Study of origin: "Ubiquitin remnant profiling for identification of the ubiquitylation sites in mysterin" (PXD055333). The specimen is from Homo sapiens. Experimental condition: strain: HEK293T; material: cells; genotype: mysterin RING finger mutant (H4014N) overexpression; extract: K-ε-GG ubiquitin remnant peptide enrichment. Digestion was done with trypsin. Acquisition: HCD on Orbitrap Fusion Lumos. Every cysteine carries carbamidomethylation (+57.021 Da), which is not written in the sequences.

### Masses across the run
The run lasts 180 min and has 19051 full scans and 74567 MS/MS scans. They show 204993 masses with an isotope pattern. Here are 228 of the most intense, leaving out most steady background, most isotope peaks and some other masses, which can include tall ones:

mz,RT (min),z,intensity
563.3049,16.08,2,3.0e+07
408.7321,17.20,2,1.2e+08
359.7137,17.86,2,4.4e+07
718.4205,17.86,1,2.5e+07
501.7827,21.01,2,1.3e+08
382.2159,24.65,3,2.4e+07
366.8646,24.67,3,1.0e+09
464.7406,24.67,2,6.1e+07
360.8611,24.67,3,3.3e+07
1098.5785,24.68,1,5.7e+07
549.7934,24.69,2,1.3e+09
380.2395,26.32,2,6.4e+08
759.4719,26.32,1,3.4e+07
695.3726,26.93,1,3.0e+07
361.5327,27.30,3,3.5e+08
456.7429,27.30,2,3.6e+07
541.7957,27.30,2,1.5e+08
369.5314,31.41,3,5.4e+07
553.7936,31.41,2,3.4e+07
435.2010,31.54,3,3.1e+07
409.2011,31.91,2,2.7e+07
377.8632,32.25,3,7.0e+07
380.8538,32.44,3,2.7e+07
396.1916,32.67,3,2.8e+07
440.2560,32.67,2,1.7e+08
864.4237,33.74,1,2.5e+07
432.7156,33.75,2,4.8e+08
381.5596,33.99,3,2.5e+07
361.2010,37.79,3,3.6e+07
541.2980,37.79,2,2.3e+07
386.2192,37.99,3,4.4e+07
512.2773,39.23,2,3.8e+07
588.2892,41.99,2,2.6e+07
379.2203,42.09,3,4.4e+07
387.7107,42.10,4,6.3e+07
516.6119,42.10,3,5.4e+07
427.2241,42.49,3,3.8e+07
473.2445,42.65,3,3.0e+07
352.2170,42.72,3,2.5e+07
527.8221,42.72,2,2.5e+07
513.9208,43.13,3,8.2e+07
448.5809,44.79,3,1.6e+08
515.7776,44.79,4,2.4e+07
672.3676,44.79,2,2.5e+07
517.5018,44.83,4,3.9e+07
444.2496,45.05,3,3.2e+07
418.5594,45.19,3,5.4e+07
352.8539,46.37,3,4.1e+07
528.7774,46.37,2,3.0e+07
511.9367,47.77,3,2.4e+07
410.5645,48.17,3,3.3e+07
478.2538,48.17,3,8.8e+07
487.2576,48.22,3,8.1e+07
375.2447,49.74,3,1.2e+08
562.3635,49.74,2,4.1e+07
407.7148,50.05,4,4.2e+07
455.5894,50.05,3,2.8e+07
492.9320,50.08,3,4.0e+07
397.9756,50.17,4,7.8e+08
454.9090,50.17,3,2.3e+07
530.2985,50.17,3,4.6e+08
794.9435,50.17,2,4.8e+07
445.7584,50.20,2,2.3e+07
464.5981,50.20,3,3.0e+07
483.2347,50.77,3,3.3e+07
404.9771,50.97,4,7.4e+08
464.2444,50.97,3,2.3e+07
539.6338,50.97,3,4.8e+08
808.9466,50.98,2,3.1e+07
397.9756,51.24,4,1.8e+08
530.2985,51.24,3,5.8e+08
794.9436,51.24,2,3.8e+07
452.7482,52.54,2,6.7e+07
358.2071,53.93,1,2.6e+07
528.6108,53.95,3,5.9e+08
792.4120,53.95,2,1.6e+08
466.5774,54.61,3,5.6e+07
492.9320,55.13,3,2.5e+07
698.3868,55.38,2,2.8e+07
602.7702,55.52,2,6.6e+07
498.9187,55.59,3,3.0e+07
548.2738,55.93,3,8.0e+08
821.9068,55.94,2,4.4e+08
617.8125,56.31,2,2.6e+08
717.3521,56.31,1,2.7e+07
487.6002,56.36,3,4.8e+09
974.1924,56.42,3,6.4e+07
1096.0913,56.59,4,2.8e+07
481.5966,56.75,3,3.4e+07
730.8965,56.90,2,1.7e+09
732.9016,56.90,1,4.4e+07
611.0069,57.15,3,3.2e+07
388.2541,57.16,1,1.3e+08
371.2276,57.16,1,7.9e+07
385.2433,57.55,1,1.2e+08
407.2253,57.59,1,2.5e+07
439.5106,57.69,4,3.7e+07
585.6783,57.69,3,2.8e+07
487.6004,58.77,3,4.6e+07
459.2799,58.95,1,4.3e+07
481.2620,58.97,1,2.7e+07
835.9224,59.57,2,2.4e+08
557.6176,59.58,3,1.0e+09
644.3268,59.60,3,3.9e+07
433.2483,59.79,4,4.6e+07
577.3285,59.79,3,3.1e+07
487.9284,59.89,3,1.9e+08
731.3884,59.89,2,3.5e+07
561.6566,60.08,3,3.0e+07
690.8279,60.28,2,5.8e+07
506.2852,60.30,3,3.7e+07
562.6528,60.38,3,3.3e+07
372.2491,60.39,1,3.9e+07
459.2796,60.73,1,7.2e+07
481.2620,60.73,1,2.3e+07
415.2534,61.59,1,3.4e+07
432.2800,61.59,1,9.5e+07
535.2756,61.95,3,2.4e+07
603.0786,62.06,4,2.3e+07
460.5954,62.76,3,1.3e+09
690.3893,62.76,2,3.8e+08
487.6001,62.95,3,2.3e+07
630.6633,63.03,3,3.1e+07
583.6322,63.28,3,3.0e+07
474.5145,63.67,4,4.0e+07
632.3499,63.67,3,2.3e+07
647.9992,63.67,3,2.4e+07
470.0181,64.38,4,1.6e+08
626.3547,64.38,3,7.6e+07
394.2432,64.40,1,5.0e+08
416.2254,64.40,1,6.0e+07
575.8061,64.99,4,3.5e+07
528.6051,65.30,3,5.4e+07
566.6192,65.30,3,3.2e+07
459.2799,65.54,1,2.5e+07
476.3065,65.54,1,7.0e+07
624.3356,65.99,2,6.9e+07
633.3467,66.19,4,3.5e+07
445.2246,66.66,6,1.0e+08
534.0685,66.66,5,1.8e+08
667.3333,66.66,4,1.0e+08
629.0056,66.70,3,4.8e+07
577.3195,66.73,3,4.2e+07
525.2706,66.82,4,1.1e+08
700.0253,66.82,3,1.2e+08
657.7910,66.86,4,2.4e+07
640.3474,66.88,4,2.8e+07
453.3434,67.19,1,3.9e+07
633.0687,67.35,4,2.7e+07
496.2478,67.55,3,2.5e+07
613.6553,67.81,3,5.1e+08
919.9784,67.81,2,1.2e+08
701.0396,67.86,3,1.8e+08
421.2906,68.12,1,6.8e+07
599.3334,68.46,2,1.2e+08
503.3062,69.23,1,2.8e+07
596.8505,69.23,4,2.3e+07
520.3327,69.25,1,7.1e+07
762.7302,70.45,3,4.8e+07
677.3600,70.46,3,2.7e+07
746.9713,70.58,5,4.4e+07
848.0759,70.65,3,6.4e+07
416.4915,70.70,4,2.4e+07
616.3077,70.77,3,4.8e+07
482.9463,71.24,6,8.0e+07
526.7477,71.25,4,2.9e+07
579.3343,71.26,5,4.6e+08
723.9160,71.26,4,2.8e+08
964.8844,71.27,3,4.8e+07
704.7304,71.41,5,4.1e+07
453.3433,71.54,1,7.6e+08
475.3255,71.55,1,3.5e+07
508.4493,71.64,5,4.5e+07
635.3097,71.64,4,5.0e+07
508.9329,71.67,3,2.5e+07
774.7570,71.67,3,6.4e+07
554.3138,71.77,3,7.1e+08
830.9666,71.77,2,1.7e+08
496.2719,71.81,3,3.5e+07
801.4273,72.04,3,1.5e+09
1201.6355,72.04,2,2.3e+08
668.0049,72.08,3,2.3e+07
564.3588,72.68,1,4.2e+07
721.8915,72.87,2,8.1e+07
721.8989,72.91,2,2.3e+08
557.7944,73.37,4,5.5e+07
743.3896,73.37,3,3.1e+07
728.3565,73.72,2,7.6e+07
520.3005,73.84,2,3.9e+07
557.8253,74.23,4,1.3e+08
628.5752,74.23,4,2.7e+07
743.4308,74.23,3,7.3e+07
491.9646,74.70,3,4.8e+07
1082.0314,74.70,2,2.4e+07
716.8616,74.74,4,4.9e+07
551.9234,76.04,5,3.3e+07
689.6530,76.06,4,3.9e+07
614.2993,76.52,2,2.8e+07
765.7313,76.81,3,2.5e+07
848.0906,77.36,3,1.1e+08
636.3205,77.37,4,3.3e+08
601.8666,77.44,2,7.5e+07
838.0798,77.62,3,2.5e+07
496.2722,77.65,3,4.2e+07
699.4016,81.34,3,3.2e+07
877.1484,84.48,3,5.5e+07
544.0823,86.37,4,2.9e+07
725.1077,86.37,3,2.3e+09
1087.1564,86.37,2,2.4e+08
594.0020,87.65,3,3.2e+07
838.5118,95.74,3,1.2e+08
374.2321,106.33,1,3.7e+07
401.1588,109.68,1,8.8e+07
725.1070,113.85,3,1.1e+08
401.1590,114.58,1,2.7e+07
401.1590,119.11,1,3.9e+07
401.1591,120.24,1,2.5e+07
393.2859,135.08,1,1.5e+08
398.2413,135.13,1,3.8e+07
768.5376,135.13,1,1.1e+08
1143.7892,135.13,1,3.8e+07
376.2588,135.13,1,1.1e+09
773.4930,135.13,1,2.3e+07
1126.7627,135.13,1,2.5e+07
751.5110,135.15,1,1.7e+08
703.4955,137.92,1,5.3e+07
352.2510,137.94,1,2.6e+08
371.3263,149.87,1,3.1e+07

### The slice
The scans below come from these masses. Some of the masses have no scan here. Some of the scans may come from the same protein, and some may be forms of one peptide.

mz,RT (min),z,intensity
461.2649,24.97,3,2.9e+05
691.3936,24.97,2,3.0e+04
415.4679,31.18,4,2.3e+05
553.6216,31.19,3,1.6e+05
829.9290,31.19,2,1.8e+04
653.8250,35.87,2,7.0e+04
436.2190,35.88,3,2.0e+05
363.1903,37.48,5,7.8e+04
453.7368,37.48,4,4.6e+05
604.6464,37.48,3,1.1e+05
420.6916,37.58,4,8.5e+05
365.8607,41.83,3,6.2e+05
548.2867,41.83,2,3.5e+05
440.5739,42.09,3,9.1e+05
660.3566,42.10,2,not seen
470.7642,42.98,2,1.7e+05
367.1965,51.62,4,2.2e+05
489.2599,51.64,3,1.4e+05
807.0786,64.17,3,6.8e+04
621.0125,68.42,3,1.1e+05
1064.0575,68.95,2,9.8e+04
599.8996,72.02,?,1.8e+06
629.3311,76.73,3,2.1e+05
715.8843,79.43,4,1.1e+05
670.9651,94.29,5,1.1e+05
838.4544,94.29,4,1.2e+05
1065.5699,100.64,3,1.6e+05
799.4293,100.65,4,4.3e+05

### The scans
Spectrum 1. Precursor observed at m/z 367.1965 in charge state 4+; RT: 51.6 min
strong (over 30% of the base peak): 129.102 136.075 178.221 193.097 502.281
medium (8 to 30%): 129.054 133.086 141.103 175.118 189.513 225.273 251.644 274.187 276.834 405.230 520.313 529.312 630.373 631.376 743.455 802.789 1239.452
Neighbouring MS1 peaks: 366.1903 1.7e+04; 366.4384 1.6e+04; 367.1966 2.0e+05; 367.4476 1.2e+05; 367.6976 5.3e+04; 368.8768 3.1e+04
Fragment assignments: 175.118 is y1 +R, 274.187 is y2 +V, 405.230 is y3 +M, 502.281 is y4 +P, 251.644 is y4++, 630.373 is y5 +K, 743.455 is y6 +I, 193.097 is a2, 136.075 is immonium Y
Possible peptides: {"GYMEK[+114.0429]IKPMVR": "95%", "GYMEKIK[+114.0429]PMVR": "5%"}
From: Adenylosuccinate synthetase isozyme 2 (ADSS2, P30520)

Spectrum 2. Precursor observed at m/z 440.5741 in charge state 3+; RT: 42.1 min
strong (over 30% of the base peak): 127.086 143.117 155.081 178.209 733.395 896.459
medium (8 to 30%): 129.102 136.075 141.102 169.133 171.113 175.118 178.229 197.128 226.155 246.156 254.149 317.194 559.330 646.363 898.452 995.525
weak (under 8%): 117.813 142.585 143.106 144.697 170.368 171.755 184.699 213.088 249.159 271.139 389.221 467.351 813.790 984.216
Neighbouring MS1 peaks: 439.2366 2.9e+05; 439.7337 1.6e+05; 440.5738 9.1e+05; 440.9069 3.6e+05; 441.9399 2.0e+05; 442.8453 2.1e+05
Fragment assignments: 175.118 is y1 +R, 246.156 is y2 +A, 317.194 is y3 +A, 559.330 is y4 +K[+114.0429], 646.363 is y5 +S, 733.395 is y6 +S, 896.459 is y7 +Y, 995.525 is y8 +V, 171.113 is b2 +GI, 143.117 is a2, 127.086 is int. GP-CO, 155.081 is int. GP, 169.133 is int. PV-CO, 197.128 is int. PV, 254.149 is int. GPV, 136.075 is immonium Y
Possible peptides: {"GIGPVYSSK[+114.0429]AAR": "99%"}
From: Adenylosuccinate synthetase isozyme 2 (ADSS2, P30520)

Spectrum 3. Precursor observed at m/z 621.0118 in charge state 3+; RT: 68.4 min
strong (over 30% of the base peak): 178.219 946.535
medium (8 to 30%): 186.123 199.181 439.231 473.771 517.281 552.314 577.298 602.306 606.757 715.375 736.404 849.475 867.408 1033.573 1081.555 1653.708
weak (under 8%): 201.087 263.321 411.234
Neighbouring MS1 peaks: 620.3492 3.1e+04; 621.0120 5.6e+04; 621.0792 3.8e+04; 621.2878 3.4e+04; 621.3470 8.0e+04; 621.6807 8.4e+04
Fragment assignments: 736.404 is y5, 849.475 is y6 +L, 946.535 is y7 +P, 473.771 is y7++, 1033.573 is y8 +S, 517.281 is y8++, 439.231 is b5, 552.314 is b6 +I, 715.375 is b7 +Y, 411.234 is a5
Possible peptides: {"IPGGNIYISPLK[+114.0429]SPYK": "85%"}
From: Retinoblastoma-associated protein (RB1, P06400)

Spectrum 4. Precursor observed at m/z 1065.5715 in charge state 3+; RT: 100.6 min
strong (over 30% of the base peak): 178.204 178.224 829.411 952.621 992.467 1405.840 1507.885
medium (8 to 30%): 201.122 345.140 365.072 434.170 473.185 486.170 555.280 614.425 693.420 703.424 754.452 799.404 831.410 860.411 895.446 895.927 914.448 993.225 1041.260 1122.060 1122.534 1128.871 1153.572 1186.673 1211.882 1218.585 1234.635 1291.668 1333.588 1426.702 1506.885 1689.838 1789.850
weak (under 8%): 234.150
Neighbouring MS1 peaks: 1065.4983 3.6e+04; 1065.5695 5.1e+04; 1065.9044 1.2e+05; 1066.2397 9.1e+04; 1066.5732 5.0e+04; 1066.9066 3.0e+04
Fragment assignments: 614.425 is y5, 952.621 is y8 +PQI, 1405.840 is y12, 703.424 is y12++, 1506.885 is y13 +T, 473.185 is b4, 829.411 is b7 +LSR, 992.467 is b8 +Y, 1333.588 is b11 +PED, 1789.850 is b14 +K[+114.0429]IT, 895.446 is b14++, 1122.060 is b18++, 201.122 is a2, 1507.885 is y13 13C
Possible peptides: {"DLDELSRYPEDK[+114.0429]ITPENLPQILLQLK": "90%"}
From: Matrin-3 (MATR3, P43243)

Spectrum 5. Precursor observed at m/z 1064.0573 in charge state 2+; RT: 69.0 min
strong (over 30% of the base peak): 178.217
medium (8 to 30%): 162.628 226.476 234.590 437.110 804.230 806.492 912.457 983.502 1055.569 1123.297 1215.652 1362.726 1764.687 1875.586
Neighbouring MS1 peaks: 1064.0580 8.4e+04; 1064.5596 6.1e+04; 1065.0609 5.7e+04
Fragment assignments: 1215.652 is y10, 1362.726 is y11 +F, 912.457 is b8, 983.502 is b9 +A
Possible peptides: {"VSLDVNHFAPDELTVK[+114.0429]TK": "55%"}
From: Heat shock protein beta-1 (HSPB1, P04792), if the peptide is right

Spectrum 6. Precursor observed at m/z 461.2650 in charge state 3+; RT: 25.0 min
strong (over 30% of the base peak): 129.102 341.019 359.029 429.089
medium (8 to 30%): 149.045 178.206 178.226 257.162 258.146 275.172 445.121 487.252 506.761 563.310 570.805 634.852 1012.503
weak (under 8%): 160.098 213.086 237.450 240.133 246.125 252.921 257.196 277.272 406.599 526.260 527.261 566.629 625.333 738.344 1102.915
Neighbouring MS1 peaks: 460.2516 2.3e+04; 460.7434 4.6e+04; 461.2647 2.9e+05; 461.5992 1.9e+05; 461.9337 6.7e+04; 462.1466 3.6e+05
Fragment assignments: 275.172 is y2 +QK, 487.252 is y4 +PD, 1012.503 is y8, 506.761 is y8++, 570.805 is y9++ +K, 634.852 is y10++ +K, 129.102 is y1-H2O, 257.162 is y2-H2O, 258.146 is y2-NH3, 526.260 is int. PEGK[+114.0429], 738.344 is int. PEGK[+114.0429]PD
Possible peptides: {"IKKPEGK[+114.0429]PDQK": "99%"}
From: Matrin-3 (MATR3, P43243)

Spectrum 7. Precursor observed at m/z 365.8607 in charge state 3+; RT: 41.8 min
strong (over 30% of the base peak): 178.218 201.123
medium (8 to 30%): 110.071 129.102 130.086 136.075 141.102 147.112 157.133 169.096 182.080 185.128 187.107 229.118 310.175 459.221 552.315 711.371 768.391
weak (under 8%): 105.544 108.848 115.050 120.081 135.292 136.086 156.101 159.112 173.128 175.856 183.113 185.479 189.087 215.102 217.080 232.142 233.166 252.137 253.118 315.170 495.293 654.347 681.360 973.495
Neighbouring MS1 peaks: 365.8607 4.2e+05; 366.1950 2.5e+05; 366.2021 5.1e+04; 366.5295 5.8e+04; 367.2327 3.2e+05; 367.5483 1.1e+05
Fragment assignments: 147.112 is y1 +K, 310.175 is y2 +Y, 552.315 is y3 +K[+114.0429], 681.360 is y4 +E, 768.391 is y5 +S, 215.102 is b2 +VD, 129.102 is y1-H2O, 130.086 is y1-NH3, 187.107 is a2, 459.221 is int. SEK[+114.0429], 136.075 is immonium Y
Possible peptides: {"VDLSEK[+114.0429]YK": "99%"}
From: Matrin-3 (MATR3, P43243)

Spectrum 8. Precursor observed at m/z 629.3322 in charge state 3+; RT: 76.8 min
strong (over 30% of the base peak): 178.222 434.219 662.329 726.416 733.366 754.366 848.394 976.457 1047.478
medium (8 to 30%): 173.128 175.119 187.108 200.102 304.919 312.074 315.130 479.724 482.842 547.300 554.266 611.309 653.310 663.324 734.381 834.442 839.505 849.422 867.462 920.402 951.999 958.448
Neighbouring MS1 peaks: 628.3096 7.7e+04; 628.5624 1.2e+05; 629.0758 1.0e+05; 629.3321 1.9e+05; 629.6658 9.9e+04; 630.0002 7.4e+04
Fragment assignments: 175.119 is y1 +R, 434.219 is y3 +VC, 547.300 is y4 +I, 662.329 is y5 +D, 733.366 is y6 +A, 848.394 is y7 +D, 976.457 is y8 +Q, 1047.478 is y9 +A, 726.416 is b6, 839.505 is b7 +L, 958.448 is y8-H2O, 479.724 is y8-H2O++, 200.102 is int. AQ, 315.130 is int. AQD
Possible peptides: {"GK[+114.0429]VVDLLAQDADIVCR": "99%"}
From: Adenylosuccinate synthetase isozyme 2 (ADSS2, P30520)

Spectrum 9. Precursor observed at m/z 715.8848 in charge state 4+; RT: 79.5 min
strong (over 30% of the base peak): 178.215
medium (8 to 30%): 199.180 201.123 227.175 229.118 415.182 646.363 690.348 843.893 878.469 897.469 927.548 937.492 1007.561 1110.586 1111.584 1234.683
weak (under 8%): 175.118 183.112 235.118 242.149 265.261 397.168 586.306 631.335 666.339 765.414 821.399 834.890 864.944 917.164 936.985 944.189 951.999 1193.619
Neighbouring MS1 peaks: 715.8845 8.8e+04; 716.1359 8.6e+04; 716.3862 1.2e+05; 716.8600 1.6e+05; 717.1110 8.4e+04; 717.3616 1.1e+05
Fragment assignments: 666.339 is y5, 765.414 is y6 +V, 1007.561 is y7 +K[+114.0429], 1234.683 is y9 +LN, 936.985 is y15++, 1110.586 is y18++ +PHI, 229.118 is b2 +LD, 415.182 is b4 +GE, 397.168 is b4-H2O, 201.123 is a2, 937.492 is y15++ 13C
Possible peptides: {"LDGEIIPHIPANQEVLNK[+114.0429]VEVQYK": "90%"}
From: Adenylosuccinate synthetase isozyme 2 (ADSS2, P30520)

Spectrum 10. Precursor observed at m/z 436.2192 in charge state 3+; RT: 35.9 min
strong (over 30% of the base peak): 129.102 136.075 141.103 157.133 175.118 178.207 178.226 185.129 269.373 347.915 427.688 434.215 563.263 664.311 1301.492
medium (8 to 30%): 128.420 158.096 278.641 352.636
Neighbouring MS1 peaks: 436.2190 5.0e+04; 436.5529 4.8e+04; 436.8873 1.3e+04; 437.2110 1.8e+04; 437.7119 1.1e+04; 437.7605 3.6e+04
Fragment assignments: 175.118 is y1 +R, 434.215 is y3 +MQ, 563.263 is y4 +E, 664.311 is y5 +T, 185.129 is b2 +LA, 157.133 is a2
Possible peptides: {"LASEK[+114.0429]TEMQR": "99%"}
From: Transducin-like enhancer protein 2 (TLE2, Q04725) (or a close relative)

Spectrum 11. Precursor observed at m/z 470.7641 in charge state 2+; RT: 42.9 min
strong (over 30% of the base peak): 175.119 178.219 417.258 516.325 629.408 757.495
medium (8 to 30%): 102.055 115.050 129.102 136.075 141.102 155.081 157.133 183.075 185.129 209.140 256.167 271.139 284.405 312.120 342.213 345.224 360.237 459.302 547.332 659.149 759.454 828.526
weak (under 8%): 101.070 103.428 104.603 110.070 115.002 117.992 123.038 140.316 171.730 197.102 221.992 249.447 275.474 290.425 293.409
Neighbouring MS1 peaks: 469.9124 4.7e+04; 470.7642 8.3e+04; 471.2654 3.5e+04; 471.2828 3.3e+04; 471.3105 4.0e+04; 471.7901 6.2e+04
Fragment assignments: 175.119 is y1 +R, 417.258 is y2 +K[+114.0429], 516.325 is y3 +V, 629.408 is y4 +I, 183.075 is b2 +[-17.0265]-QA, 312.120 is b3 +E, 155.081 is a2, 101.070 is immonium Q, 102.055 is immonium E
Possible peptides: {"[-17.0265]-QAEIVK[+114.0429]R": "99%"}
From: Transducin-like enhancer protein 2 (TLE2, Q04725) (or a close relative)

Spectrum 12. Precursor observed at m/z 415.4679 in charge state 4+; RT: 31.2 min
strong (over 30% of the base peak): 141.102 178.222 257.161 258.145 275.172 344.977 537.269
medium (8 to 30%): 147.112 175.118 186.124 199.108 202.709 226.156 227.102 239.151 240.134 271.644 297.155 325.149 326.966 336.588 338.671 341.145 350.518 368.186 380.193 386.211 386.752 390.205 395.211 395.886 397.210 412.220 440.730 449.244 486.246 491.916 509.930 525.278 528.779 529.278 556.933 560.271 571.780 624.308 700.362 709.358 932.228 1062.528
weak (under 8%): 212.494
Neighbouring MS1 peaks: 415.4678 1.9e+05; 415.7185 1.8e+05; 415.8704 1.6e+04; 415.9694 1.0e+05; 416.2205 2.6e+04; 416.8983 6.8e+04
Fragment assignments: 147.112 is y1 +K, 275.172 is y2 +Q, 537.269 is y4 +FD, 560.271 is y8++, 226.156 is b2 +KP, 412.220 is b4 +EG, 440.730 is b8++, 257.161 is y2-H2O, 258.145 is y2-NH3, 368.186 is b7-NH3++, 341.145 is int. PDQ
Possible peptides: {"KPEGKPDQK[+114.0429]FDQK": "95%"}
From: Matrin-3 (MATR3, P43243)

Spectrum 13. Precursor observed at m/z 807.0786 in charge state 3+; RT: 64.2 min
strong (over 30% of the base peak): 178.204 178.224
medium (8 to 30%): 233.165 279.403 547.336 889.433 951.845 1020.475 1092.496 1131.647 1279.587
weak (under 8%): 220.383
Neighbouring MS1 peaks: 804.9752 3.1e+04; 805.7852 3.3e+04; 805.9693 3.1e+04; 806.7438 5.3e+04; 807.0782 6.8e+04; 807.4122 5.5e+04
Fragment assignments: 889.433 is y8, 1020.475 is y9 +M, 1279.587 is y12 +STA
Possible peptides: {"RPAPQK[+114.0429]ALYSTAMESIQGEAR with an M+1 precursor": "60%"}
From: Putative PIP5K1A and PSMD4-like protein (PIPSL, A2A3N6) (or a close relative), if the peptide is right

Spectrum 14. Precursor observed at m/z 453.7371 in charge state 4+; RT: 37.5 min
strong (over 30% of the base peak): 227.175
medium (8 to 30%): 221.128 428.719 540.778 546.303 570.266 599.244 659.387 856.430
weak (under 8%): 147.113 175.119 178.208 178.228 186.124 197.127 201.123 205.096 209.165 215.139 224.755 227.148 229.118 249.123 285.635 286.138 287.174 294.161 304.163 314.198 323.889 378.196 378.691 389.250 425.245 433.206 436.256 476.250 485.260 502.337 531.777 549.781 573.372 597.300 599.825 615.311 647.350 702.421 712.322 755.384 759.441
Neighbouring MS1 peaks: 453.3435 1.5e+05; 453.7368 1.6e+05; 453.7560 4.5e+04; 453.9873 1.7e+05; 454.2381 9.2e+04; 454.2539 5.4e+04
Fragment assignments: 175.119 is y1 +R, 304.163 is y2 +E, 433.206 is y3 +E, 570.266 is y4 +H, 285.635 is y4++, 755.384 is y6 +GK, 378.196 is y6++, 856.430 is y7 +T, 428.719 is y7++, 485.260 is y8++ +I, 549.781 is y9++ +E, 615.311 is b5, 476.250 is y8-H2O++, 540.778 is y9-H2O++, 597.300 is b5-H2O, 287.174 is int. TGK
Possible peptides: {"TK[+114.0429]DGVVEITGKHEER": "99%"}
From: Heat shock protein beta-1 (HSPB1, P04792)

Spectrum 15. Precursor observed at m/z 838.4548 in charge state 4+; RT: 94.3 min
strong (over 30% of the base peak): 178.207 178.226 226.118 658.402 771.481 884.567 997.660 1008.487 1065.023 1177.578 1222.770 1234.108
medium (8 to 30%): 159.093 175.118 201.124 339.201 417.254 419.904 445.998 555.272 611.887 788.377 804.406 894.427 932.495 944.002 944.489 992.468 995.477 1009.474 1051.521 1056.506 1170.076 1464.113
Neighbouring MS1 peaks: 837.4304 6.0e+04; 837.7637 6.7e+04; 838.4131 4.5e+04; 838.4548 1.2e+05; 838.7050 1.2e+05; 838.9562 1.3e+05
Fragment assignments: 175.118 is y1 +R, 417.254 is y2 +K[+114.0429], 658.402 is y4 +QL, 771.481 is y5 +L, 884.567 is y6 +L, 997.660 is y7 +I, 1222.770 is y9 +PQ, 611.887 is y9++, 992.468 is b8, 1008.487 is b17++, 1065.023 is b18++ +L, 1177.578 is b20++ +PQ, 1234.108 is b21++ +I, 1056.506 is b18-NH3++, 201.124 is a2, 226.118 is int. PQ, 339.201 is int. LPQ
Possible peptides: {"DLDELSRYPEDKITPENLPQILLQLK[+114.0429]R": "90%"}
From: Matrin-3 (MATR3, P43243)

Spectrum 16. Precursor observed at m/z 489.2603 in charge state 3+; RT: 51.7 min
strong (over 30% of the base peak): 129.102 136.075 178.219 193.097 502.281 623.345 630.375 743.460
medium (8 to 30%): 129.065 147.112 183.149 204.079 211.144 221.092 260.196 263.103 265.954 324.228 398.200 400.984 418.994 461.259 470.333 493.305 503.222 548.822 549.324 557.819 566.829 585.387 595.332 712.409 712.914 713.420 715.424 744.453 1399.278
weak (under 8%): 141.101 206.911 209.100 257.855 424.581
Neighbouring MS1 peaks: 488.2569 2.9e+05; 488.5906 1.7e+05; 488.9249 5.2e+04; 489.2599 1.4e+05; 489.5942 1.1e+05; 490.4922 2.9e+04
Same neutral mass as scan 1, in a different charge state and at about the same time. Recurring here: that scan's y4, y5 and y6.
Fragment assignments: 502.281 is y4, 630.375 is y5 +K, 743.460 is y6 +I, 493.305 is y7++ +K[+114.0429], 557.819 is y8++ +E, 623.345 is y9++ +M, 221.092 is b2 +GY, 548.822 is y8-H2O++, 193.097 is a2, 136.075 is immonium Y, 549.324 is y8-H2O++ 13C
Possible peptides: {"GYMEK[+114.0429]IKPMVR": "99%"}
From: Adenylosuccinate synthetase isozyme 2 (ADSS2, P30520)

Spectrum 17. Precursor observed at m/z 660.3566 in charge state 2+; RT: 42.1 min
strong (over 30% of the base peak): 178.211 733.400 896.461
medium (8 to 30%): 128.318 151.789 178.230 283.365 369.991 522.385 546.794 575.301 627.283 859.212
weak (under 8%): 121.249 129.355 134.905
Fragment assignments: 733.400 is y6, 896.461 is y7 +Y, 546.794 is y9++ +PV, 575.301 is y10++ +G
Possible peptides: {"GIGPVYSSK[+114.0429]AAR": "90%"}
From: Adenylosuccinate synthetase isozyme 2 (ADSS2, P30520)

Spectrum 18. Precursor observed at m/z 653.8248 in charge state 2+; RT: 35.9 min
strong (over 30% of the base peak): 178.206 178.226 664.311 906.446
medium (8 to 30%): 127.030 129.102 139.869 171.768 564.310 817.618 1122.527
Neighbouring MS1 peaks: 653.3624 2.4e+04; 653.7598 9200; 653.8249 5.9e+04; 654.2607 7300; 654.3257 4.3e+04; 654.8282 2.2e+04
Fragment assignments: 664.311 is y5, 906.446 is y6 +K[+114.0429], 1122.527 is y8 +SE
Possible peptides: {"LASEK[+114.0429]TEMQR": "90%"}
From: Transducin-like enhancer protein 2 (TLE2, Q04725) (or a close relative)

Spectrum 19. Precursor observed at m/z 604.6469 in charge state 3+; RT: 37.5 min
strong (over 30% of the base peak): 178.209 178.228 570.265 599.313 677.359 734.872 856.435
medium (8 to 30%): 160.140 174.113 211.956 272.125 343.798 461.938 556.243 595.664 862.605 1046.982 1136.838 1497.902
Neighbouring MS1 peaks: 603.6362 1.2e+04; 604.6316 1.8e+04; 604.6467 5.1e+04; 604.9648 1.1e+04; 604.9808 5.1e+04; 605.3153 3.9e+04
Fragment assignments: 570.265 is y4, 599.313 is y10++, 677.359 is y12++ +GV, 734.872 is y13++ +D, 272.125 is int. DGV
Possible peptides: {"TK[+114.0429]DGVVEITGKHEER": "90%"}
From: Heat shock protein beta-1 (HSPB1, P04792)

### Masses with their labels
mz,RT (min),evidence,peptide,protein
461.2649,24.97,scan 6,IKKPEGK[+114.0429]PDQK,MATR3
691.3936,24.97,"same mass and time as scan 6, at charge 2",IKKPEGK[+114.0429]PDQK,MATR3
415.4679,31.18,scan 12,KPEGKPDQK[+114.0429]FDQK,MATR3
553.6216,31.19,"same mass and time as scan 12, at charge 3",KPEGKPDQK[+114.0429]FDQK,MATR3
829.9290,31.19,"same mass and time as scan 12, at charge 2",KPEGKPDQK[+114.0429]FDQK,MATR3
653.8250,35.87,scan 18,LASEK[+114.0429]TEMQR,TLE2 (or a close relative)
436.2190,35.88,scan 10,LASEK[+114.0429]TEMQR,TLE2 (or a close relative)
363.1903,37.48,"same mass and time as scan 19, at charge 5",TK[+114.0429]DGVVEITGKHEER,HSPB1
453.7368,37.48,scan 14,TK[+114.0429]DGVVEITGKHEER,HSPB1
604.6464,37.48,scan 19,TK[+114.0429]DGVVEITGKHEER,HSPB1
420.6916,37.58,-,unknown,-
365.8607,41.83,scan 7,VDLSEK[+114.0429]YK,MATR3
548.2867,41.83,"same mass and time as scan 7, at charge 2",VDLSEK[+114.0429]YK,MATR3
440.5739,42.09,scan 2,GIGPVYSSK[+114.0429]AAR,ADSS2
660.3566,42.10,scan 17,GIGPVYSSK[+114.0429]AAR,ADSS2
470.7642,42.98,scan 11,[-17.0265]-QAEIVK[+114.0429]R,TLE2 (or a close relative)
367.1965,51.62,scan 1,GYMEK[+114.0429]IKPMVR (site uncertain),ADSS2
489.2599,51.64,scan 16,GYMEK[+114.0429]IKPMVR,ADSS2
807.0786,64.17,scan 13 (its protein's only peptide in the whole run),RPAPQK[+114.0429]ALYSTAMESIQGEAR with an M+1 precursor (uncertain),"PIPSL (or a close relative), if the peptide is right (rests on one peptide)"
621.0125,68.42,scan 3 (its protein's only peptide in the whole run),IPGGNIYISPLK[+114.0429]SPYK,RB1 (rests on one peptide)
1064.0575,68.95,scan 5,VSLDVNHFAPDELTVK[+114.0429]TK (uncertain),"HSPB1, if the peptide is right"
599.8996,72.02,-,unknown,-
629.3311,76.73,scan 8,GK[+114.0429]VVDLLAQDADIVCR,ADSS2
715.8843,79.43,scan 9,LDGEIIPHIPANQEVLNK[+114.0429]VEVQYK,ADSS2
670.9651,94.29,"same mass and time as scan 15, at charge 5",DLDELSRYPEDKITPENLPQILLQLK[+114.0429]R,MATR3
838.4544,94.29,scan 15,DLDELSRYPEDKITPENLPQILLQLK[+114.0429]R,MATR3
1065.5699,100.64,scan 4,DLDELSRYPEDK[+114.0429]ITPENLPQILLQLK,MATR3
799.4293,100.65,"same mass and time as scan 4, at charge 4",DLDELSRYPEDK[+114.0429]ITPENLPQILLQLK,MATR3

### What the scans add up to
- Scans 1, 2, 8, 9, 16 and 17: 4 peptides of Adenylosuccinate synthetase isozyme 2 (ADSS2, P30520). These scans cover residues 44-59, 165-176, 222-232 and 380-403 of its 456 residues.
- Scans 4, 6, 7, 12 and 15: 5 peptides of Matrin-3 (MATR3, P43243). These scans cover residues 121-147, 477-491 and 566-573 of its 847 residues.
- Scans 10, 11 and 18: 2 peptides of Transducin-like enhancer protein 2 (TLE2, Q04725). These scans cover residues 49-58 and 77-83 of its 743 residues. Each could also come from a close relative.